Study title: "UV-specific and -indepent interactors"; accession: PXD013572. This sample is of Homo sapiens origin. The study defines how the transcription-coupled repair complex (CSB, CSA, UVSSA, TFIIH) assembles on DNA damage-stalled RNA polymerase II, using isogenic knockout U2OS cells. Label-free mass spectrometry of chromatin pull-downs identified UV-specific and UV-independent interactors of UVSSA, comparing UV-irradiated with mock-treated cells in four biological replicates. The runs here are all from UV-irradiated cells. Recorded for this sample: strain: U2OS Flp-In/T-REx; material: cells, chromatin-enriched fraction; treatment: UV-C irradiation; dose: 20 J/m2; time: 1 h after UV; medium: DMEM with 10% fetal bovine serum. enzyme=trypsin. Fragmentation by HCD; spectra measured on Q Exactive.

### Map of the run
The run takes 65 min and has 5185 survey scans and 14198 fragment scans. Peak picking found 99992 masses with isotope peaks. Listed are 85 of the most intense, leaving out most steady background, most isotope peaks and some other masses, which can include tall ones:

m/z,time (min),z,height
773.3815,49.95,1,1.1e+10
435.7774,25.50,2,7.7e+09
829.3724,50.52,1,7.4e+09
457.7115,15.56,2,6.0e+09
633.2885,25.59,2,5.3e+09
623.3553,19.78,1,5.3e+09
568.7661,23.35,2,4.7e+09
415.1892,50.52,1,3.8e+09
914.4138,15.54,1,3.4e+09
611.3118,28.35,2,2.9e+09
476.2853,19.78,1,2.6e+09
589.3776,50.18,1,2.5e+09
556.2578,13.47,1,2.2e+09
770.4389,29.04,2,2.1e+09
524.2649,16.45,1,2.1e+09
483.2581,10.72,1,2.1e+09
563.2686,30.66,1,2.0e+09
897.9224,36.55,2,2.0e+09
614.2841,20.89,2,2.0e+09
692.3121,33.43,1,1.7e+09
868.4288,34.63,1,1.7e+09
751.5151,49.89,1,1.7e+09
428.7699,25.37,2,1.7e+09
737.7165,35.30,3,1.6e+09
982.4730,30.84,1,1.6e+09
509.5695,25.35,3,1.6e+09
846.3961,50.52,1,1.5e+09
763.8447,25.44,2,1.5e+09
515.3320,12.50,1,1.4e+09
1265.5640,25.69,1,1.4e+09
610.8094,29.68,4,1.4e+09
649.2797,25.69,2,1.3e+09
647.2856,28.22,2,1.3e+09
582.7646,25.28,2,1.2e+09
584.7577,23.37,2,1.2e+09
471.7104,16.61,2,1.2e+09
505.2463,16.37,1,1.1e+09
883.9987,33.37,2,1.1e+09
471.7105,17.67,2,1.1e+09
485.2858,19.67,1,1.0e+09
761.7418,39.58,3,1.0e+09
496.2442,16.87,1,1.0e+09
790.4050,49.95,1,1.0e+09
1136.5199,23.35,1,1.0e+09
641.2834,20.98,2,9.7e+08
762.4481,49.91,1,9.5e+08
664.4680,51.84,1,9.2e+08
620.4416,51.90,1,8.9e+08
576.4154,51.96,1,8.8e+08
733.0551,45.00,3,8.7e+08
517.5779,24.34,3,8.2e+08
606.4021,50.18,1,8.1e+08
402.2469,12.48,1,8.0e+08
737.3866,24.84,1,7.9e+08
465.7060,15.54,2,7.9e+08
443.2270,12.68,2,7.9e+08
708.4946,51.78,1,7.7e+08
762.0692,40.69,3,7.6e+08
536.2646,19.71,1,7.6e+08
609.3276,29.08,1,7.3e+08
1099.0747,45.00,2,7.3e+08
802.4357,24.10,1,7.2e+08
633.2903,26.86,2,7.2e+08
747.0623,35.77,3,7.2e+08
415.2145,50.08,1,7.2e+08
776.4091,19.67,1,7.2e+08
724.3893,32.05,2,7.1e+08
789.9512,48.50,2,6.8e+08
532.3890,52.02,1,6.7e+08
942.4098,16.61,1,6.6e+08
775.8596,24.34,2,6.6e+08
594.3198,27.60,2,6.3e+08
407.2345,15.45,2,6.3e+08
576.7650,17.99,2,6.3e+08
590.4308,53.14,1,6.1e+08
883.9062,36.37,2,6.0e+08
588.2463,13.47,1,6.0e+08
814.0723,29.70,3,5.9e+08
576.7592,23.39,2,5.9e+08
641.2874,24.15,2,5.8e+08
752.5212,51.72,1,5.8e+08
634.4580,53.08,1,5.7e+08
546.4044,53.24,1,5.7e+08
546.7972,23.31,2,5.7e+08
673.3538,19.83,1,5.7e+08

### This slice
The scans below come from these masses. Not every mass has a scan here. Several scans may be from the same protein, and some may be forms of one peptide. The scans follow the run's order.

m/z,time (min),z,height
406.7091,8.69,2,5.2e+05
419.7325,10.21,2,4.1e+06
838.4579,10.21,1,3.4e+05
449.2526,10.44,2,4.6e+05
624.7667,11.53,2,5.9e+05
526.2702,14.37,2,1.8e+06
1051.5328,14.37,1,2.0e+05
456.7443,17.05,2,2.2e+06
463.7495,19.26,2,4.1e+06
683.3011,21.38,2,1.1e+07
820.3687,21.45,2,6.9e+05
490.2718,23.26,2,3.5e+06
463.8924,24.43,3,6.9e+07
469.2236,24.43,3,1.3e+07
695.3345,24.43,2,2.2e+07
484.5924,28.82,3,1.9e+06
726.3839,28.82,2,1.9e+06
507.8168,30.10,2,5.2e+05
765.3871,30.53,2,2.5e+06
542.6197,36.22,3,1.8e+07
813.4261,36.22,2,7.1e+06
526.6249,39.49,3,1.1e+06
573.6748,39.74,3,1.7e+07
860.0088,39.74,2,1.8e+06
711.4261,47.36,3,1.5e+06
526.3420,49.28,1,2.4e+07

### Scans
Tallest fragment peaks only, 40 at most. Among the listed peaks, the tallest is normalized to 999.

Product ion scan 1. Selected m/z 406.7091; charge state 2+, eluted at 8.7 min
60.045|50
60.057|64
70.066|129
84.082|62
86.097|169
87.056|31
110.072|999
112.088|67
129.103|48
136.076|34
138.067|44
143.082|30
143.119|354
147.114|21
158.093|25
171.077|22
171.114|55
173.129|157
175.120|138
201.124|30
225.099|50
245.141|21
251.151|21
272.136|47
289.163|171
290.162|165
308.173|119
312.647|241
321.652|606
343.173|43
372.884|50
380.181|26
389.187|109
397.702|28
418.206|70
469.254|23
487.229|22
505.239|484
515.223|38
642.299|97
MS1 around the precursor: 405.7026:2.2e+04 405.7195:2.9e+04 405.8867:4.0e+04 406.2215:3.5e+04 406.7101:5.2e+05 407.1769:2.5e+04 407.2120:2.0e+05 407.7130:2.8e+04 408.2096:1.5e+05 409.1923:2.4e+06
Peak annotations:
- imm. H, 110.072
- y5++, 321.652
- y4, 505.239
- a2, 143.119
- y5-H2O++, 312.647
- y2, 289.163
- imm. L/I, 86.097
- b3-H2O, 290.162
- y1, 175.120
- b3, 308.173
- y5, 642.299
- y3, 418.206
- imm. R-NH3, 112.088
- b2, 171.114
- imm. S, 60.045
- HS internal, 225.099
- y2-NH3, 272.136
- imm. N, 87.056
- p-H2O++, 397.702
- y1-NH3, 158.093
- y4-H2O, 487.229
- LH internal, 251.151
Call: GLHSENR 0.99

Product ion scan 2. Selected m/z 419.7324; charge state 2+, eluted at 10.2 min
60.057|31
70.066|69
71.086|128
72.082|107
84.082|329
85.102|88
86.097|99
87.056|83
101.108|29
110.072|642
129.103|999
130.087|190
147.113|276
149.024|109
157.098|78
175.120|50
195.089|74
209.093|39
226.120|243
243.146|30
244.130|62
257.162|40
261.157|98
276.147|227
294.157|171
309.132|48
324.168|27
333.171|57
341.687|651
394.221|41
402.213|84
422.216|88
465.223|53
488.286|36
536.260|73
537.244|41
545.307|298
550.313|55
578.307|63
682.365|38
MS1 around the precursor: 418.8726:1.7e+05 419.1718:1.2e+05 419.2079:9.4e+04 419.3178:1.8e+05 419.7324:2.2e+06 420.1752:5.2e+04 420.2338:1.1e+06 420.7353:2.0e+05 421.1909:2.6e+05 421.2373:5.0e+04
Peak annotations:
- a2, 129.103
- y7++, 341.687
- imm. H, 110.072
- imm. K-NH3, 84.082
- y6, 545.307
- y1, 147.113
- b3-H2O, 276.147
- y1-NH3, 130.087
- b3, 294.157
- imm. V, 72.082
- imm. L/I, 86.097
- y2, 261.157
- imm. N, 87.056
- b2, 157.098
- HG internal, 195.089
- b7, 578.307
- y2-NH3, 244.130
- b4-H2O, 333.171
- a7, 550.313
- b6, 465.223
- HGGG internal, 309.132
- y7, 682.365
- y5, 488.286
- y2-H2O, 243.146
- imm. K, 101.108
Call: GVHGGGLNK 0.99

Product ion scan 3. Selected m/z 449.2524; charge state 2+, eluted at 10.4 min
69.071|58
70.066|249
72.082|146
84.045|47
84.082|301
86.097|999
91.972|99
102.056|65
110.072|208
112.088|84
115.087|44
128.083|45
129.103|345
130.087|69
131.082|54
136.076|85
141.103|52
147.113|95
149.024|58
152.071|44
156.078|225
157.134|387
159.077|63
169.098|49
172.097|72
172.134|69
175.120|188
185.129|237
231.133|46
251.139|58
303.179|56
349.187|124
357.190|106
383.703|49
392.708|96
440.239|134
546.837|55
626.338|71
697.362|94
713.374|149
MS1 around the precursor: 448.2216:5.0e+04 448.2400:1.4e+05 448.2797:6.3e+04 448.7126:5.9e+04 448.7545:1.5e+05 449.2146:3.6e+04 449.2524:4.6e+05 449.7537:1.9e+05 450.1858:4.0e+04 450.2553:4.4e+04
Peak annotations:
- imm. L/I, 86.097
- a2, 157.134
- b2, 185.129
- imm. H, 110.072
- y1, 175.120
- y6, 713.374
- imm. V, 72.082
- y3, 440.239
- y6++, 357.190
- y7++, 392.708
- imm. R-NH3, 112.088
- y5, 626.338
- AS internal, 159.077
- y2, 303.179
- AS-CO internal, 131.082
- y7-H2O++, 383.703
- imm. Q-NH3, 84.045
Call: IASSVHQR 0.99

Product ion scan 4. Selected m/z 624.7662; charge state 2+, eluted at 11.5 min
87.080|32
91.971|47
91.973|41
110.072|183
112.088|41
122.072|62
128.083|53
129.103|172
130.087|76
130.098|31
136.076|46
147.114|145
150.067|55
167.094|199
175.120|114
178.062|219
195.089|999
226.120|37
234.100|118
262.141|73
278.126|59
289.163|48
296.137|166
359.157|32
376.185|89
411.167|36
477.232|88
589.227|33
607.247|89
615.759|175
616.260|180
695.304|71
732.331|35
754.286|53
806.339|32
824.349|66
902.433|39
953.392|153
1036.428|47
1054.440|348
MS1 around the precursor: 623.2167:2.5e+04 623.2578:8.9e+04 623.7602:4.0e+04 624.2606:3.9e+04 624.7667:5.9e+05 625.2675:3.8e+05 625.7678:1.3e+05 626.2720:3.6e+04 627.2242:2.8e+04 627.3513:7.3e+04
Peak annotations:
- b2, 195.089
- y9, 1054.440
- a2, 167.094
- imm. H, 110.072
- p-H2O++ M+1, 616.260
- p-H2O++, 615.759
- y1-H2O, 129.103
- b3, 296.137
- y8, 953.392
- y1, 147.114
- y3, 376.185
- y4, 477.232
- y1-NH3, 130.087
- y2, 262.141
- y6, 695.304
- y7, 824.349
- b3-H2O, 278.126
- b7-H2O, 754.286
- y9-H2O, 1036.428
- y7-H2O, 806.339
- y3-NH3, 359.157
Call: GHTEESMTNDK 0.99

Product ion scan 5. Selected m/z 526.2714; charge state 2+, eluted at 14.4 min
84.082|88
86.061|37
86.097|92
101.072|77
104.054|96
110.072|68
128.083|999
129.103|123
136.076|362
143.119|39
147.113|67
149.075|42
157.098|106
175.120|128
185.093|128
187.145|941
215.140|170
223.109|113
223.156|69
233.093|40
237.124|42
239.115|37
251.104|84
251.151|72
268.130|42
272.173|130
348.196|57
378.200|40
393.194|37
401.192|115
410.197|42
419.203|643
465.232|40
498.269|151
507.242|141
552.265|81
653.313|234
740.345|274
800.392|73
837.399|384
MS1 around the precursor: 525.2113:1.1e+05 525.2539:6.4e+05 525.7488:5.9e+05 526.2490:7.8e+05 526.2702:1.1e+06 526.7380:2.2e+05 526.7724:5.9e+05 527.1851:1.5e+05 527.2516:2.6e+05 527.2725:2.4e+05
Peak annotations:
- a2, 187.145
- y9++, 419.203
- y9, 837.399
- y8, 740.345
- y7, 653.313
- b2, 215.140
- PS internal, 185.093
- y1-H2O, 129.103
- PS-CO internal, 157.098
- imm. L/I, 86.097
- imm. K-NH3, 84.082
- y6, 552.265
- y1, 147.113
- y9-H2O++, 410.197
- y5, 465.232
- y4, 378.200
Call: TLPSTSSSGSK 0.99

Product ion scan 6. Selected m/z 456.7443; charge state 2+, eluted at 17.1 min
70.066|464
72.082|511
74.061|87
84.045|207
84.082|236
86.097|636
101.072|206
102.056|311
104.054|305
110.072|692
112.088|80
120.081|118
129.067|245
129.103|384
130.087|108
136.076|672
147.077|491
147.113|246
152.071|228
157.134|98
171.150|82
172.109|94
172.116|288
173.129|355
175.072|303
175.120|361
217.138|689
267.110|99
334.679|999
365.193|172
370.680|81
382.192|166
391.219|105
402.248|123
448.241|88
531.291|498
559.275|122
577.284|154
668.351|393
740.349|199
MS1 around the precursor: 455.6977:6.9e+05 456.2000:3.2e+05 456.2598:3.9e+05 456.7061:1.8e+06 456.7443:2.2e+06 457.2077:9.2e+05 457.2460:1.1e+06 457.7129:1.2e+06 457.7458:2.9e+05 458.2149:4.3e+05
Peak annotations:
- y5++, 334.679
- imm. H, 110.072
- a2, 217.138
- imm. L/I, 86.097
- y4, 531.291
- y5, 668.351
- y1, 175.120
- imm. E, 102.056
- imm. M, 104.054
- imm. E-H2O, 84.045
- b3, 382.192
- y3, 402.248
- y6++, 391.219
- HE internal, 267.110
- imm. R-NH3, 112.088
Call: MIHENLR 0.99

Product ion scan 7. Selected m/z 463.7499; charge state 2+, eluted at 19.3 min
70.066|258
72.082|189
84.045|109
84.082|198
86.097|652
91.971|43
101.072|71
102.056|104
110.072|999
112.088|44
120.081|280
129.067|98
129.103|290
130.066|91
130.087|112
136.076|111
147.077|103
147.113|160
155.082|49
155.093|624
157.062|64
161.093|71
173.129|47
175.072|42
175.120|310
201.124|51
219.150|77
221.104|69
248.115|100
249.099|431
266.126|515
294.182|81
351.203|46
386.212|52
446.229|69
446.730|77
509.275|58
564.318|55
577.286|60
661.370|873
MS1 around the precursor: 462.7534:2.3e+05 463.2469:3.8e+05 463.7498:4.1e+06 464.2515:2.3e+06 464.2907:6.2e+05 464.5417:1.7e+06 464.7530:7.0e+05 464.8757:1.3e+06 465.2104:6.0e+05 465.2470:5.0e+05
Peak annotations:
- imm. H, 110.072
- y5, 661.370
- imm. L/I, 86.097
- b2, 266.126
- b2-NH3, 249.099
- y1, 175.120
- imm. F, 120.081
- imm. P, 70.066
- imm. E-H2O, 84.045
- imm. E, 102.056
- b2-H2O, 248.115
- imm. Q, 101.072
- y4, 564.318
- y6-H2O++, 386.212
- imm. R-NH3, 112.088
Call: HQPFLER 0.80

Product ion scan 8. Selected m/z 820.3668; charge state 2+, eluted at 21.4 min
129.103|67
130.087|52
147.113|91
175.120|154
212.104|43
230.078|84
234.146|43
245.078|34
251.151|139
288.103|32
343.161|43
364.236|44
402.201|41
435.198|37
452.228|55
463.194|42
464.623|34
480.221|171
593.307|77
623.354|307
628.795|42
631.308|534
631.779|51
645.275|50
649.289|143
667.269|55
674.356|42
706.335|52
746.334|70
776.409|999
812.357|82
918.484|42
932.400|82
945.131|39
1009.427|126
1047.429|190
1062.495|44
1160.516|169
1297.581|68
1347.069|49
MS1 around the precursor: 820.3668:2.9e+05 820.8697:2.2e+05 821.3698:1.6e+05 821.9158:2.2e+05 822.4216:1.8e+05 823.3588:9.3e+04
Peak annotations:
- y6, 631.308
- y10, 1047.429
- b4, 480.221
- y11, 1160.516
- y12++, 649.289
- IH internal, 251.151
- b9, 1009.427
- y1, 147.113
- b2, 230.078
- y9, 932.400
- b5, 593.307
- y7, 746.334
- y12, 1297.581
- y1-H2O, 129.103
- a4, 452.228
- y1-NH3, 130.087
- b12-H2O++, 645.275
- IHL internal, 364.236
- b3, 343.161
- PN internal, 212.104
- b4-NH3, 463.194
- y4-H2O, 402.201
Call: NDIHLDADDPNSADK 0.99

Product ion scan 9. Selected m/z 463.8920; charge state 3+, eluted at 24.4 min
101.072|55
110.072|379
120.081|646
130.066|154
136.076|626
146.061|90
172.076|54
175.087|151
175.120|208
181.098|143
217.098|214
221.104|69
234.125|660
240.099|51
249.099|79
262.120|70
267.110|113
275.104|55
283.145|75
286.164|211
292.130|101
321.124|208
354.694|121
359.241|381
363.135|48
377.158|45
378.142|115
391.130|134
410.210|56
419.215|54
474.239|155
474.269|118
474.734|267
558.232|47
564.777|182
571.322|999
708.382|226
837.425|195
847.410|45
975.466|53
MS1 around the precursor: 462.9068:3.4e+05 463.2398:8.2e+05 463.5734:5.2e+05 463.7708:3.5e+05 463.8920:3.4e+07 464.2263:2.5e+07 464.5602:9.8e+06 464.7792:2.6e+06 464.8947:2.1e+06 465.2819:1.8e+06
Peak annotations:
- y5, 571.322
- a2, 234.125
- imm. F, 120.081
- imm. Y, 136.076
- y3, 359.241
- imm. H, 110.072
- y8-NH3++, 474.734
- y6, 708.382
- y5++, 286.164
- y1, 175.120
- y7, 837.425
- y9++, 564.777
- y8-H2O++, 474.239
- y6++, 354.694
- y4, 474.269
- EH internal, 267.110
- YQ internal, 292.130
- EH-H2O internal, 249.099
- b2, 262.120
- y7-H2O++, 410.210
- imm. Q, 101.072
- y7++, 419.215
- YQEH internal, 558.232
Call: NFYQEHPDLAR 0.99

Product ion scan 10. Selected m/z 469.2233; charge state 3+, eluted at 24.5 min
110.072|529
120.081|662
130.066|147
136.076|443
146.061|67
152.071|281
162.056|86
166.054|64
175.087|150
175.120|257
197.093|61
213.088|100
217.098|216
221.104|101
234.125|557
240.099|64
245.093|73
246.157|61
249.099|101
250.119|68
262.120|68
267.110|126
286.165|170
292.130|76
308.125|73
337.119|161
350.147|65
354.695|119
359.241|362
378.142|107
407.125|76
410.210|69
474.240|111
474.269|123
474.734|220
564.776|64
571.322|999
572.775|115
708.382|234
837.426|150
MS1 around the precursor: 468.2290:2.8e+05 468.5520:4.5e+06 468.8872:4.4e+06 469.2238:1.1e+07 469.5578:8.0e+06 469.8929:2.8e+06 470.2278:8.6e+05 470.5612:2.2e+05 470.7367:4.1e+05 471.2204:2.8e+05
Peak annotations: nothing assigned
Call: not identified

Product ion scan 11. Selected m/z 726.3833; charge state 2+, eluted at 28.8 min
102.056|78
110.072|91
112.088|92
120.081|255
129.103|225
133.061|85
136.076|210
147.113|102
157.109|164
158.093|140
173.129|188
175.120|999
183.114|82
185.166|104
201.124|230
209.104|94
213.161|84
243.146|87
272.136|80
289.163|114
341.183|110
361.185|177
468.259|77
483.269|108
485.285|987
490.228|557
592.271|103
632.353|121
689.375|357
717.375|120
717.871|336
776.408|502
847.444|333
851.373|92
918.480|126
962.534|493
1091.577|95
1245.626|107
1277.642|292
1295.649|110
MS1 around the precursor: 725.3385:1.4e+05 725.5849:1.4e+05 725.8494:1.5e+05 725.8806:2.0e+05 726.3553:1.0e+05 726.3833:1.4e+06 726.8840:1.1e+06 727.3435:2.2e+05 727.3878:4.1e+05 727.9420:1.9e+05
Peak annotations:
- y1, 175.120
- y4, 490.228
- b8, 962.534
- p-NH3++, 717.871
- b11, 1277.642
- imm. Y, 136.076
- y3, 361.185
- y1-H2O, 157.109
- y1-NH3, 158.093
- p-H2O++, 717.375
- y11, 1295.649
- LV-CO internal, 185.166
- b9, 1091.577
- imm. R-NH3, 112.088
- LV internal, 213.161
- y2-H2O, 272.136
- imm. E, 102.056
Call: RTTYLVLDEADR 0.90

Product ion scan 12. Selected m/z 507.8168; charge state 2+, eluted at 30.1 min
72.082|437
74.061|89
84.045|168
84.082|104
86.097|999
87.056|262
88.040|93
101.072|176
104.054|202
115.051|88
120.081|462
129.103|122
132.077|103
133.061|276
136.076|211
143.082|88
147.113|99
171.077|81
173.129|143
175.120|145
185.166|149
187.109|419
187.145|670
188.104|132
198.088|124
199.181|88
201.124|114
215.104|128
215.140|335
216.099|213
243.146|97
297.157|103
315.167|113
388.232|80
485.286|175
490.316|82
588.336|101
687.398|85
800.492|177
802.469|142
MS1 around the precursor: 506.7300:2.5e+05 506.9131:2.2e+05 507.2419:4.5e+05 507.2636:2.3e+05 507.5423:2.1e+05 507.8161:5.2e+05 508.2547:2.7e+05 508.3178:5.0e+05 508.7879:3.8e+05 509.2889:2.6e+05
Peak annotations:
- imm. L/I, 86.097
- a2, 187.145
- imm. V, 72.082
- b2, 215.140
- y7, 800.492
- imm. Q, 101.072
- imm. E-H2O, 84.045
- y1-H2O, 129.103
- imm. K-NH3, 84.082
- y5, 588.336
- y1, 147.113
- a1, 74.061
Call: TIIVAELQK 0.65

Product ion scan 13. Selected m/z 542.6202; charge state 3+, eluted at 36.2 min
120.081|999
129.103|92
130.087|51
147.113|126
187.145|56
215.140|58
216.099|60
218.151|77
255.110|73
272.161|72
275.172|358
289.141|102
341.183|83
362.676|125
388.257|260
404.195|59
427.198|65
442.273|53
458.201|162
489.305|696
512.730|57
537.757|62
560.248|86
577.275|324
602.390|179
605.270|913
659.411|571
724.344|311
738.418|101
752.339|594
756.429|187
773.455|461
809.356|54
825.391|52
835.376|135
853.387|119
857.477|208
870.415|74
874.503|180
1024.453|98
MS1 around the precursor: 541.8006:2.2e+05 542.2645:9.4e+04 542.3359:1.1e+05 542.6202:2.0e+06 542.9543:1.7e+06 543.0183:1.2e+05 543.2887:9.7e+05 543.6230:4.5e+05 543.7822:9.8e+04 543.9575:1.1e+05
Peak annotations:
- imm. F, 120.081
- b5, 605.270
- y5, 489.305
- b6, 752.339
- y7, 659.411
- y8, 773.455
- y3, 275.172
- a5, 577.275
- a6, 724.344
- y4, 388.257
- y9-NH3, 857.477
- y8-NH3, 756.429
- y9, 874.503
- y6, 602.390
- b4, 458.201
- b7-H2O, 835.376
- y1, 147.113
- b7, 853.387
- b9, 1024.453
- y1-H2O, 129.103
- y2, 218.151
- b2-NH3, 255.110
- GLT internal, 272.161
- b7++, 427.198
- TN internal, 216.099
- LT internal, 215.140
- b9++, 512.730
- LT-CO internal, 187.145
- a7, 825.391
- y1-NH3, 130.087
Call: DREGFFTNGLTLGAK 0.99

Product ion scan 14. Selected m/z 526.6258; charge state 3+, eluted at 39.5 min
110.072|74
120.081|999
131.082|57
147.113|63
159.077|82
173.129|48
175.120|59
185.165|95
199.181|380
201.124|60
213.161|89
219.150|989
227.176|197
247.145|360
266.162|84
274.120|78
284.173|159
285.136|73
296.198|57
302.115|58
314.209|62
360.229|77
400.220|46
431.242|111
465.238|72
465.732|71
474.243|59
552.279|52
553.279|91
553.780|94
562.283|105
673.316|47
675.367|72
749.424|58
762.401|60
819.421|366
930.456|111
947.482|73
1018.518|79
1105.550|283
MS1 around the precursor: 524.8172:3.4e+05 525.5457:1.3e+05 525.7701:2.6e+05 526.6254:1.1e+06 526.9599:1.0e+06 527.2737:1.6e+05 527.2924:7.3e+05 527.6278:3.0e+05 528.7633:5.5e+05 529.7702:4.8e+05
Peak annotations:
- imm. F, 120.081
- a2, 219.150
- LL-CO internal, 199.181
- y7, 819.421
- b2, 247.145
- y10, 1105.550
- LL internal, 227.176
- y2, 284.173
- y3, 431.242
- y8-NH3, 930.456
- y4, 562.283
- VL-CO internal, 185.165
- y10++ M+1, 553.780
- y10++, 553.279
- VL internal, 213.161
- y2-H2O, 266.162
- SA internal, 159.077
- y9, 1018.518
- b3, 360.229
- imm. H, 110.072
- FH internal, 285.136
- y8, 947.482
- y8-H2O++, 465.238
- y5, 675.367
- y8-NH3++, 465.732
- y1, 147.113
- LLS internal, 314.209
- y6, 762.401
- LS internal, 201.124
- y8++, 474.243
- LLS-H2O internal, 296.198
- SA-CO internal, 131.082
- LS-CO internal, 173.129
- LSAQ internal, 400.220
Call: FVLLSAQGSLMFHK 0.99

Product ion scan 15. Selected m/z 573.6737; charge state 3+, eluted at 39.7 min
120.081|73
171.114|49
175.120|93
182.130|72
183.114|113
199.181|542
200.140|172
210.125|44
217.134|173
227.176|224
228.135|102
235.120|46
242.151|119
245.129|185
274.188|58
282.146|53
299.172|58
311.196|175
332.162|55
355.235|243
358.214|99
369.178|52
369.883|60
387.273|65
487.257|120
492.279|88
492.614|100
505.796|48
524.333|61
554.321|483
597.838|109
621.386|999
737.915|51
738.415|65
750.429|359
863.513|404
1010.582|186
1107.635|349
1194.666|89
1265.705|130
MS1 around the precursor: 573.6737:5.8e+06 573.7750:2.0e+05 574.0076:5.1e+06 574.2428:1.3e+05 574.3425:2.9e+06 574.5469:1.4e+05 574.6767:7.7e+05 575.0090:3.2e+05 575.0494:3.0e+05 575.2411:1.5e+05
Peak annotations:
- y5, 621.386
- a2, 199.181
- y9++, 554.321
- y7, 863.513
- y6, 750.429
- y9, 1107.635
- b3, 355.235
- b2, 227.176
- y8, 1010.582
- PF internal, 245.129
- y5++, 311.196
- PF-CO internal, 217.134
- QV-CO internal, 200.140
- y11, 1265.705
- PFLE internal, 487.257
- LQ internal, 242.151
- y10++, 597.838
- QV internal, 228.135
- PFL internal, 358.214
- y1, 175.120
- y10, 1194.666
- imm. F, 120.081
- y3, 387.273
- y13-H2O++ M+1, 738.415
- y4, 524.333
- y2, 274.188
- QVA internal, 299.172
- SPF internal, 332.162
- y13-H2O++, 737.915
- VA internal, 171.114
- y8++, 505.796
- PH internal, 235.120
Call: LLQVASPFLEPHLVR 0.99

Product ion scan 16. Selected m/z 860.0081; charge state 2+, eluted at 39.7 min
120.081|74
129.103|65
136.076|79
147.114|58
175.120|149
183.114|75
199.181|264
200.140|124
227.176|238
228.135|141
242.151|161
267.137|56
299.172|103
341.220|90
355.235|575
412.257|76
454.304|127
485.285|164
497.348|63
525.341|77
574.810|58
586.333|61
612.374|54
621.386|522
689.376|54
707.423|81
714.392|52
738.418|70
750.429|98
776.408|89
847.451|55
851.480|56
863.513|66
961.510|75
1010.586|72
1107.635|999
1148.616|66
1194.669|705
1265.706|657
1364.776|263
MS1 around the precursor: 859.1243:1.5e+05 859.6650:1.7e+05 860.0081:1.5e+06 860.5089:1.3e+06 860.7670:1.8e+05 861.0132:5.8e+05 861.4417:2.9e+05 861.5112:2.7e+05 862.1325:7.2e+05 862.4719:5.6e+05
The same neutral mass as scan 15, at another charge and at about the same time. Recurring here: that scan's y1, y5, y6, y7, y8, y9, y10 and y11.
Peak annotations:
- y9, 1107.635
- y10, 1194.669
- y11, 1265.706
- b3, 355.235
- y5, 621.386
- a2, 199.181
- y12, 1364.776
- b2, 227.176
- LQ internal, 242.151
- y1, 175.120
- QV internal, 228.135
- b4, 454.304
- QV-CO internal, 200.140
- QVA internal, 299.172
- y6, 750.429
- LQV internal, 341.220
- b5, 525.341
- LQVA internal, 412.257
- imm. F, 120.081
- y8, 1010.586
- y7, 863.513
- a5, 497.348
- b6, 612.374
Call: LLQVASPFLEPHLVR 0.99

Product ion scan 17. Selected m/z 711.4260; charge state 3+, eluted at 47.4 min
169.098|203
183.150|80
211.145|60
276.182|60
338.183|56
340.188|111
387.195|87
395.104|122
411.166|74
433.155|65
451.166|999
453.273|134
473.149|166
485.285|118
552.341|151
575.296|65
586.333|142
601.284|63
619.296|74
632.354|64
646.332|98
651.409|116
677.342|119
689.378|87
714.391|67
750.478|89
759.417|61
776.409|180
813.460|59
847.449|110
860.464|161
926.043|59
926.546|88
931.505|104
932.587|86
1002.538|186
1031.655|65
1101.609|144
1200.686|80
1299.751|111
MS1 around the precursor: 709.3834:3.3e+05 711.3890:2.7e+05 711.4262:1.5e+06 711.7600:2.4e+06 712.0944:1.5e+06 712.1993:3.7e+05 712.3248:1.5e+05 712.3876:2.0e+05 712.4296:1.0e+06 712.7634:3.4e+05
Peak annotations:
- b2, 169.098
- y10, 1002.538
- y8, 860.464
- PIELV internal, 552.341
- y11, 1101.609
- IPIE internal, 453.273
- PIELVV internal, 651.409
- PIE internal, 340.188
- y13, 1299.751
- y9, 931.505
- y6, 646.332
- y18++ M+1, 926.546
- b9, 932.587
- y12, 1200.686
- b10, 1031.655
- y5, 575.296
- y7, 759.417
- y18++, 926.043
Call: APIPIELVVVVAATLASHFGK 0.99

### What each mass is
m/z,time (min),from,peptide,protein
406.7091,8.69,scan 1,GLHSENR,MISP
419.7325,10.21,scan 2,GVHGGGLNK,PFN2
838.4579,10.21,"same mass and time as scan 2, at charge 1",GVHGGGLNK,PFN2
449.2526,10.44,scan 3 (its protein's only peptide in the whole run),IASSVHQR,WDR89 (rests on one peptide)
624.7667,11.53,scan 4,GHTEESMTNDK,MKI67
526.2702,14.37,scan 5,TLPSTSSSGSK,NFIC
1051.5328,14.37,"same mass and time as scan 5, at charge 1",TLPSTSSSGSK,NFIC
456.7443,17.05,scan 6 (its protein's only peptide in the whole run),MIHENLR,NEPRO (rests on one peptide)
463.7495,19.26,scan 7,HQPFLER (uncertain),"DDX5, if the peptide is right"
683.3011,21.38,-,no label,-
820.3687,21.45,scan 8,NDIHLDADDPNSADK,SCAF11
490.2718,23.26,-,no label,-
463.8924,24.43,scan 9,NFYQEHPDLAR,DDX5
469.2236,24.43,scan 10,no label,-
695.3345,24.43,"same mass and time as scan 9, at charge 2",NFYQEHPDLAR,DDX5
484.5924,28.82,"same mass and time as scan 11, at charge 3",RTTYLVLDEADR,DDX5
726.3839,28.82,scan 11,RTTYLVLDEADR,DDX5
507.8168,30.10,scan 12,TIIVAELQK (uncertain),"NUP155, if the peptide is right"
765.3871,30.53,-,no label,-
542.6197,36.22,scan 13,DREGFFTNGLTLGAK,PFN2
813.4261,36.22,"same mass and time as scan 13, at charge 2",DREGFFTNGLTLGAK,PFN2
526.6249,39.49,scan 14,FVLLSAQGSLMFHK,NUP155
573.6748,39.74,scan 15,LLQVASPFLEPHLVR,NUP155
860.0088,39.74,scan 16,LLQVASPFLEPHLVR,NUP155
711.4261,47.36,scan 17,APIPIELVVVVAATLASHFGK,SLC26A2
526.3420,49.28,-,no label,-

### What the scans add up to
- Scans 2 and 13: 2 peptides of Profilin-2 (PFN2, P35080). These scans cover residues 55-69 and 118-126 of its 140 residues.
- Scans 9 and 11: 2 peptides of Probable ATP-dependent RNA helicase DDX5 (DDX5, P17844). These scans cover residues 57-67 and 241-252 of its 614 residues. Scan 7 may belong here too.
- Scans 14, 15 and 16: 2 peptides of Nuclear pore complex protein Nup155 (NUP155, O75694). These scans cover residues 500-513 and 1052-1066 of its 1391 residues. Scan 12 may belong here too.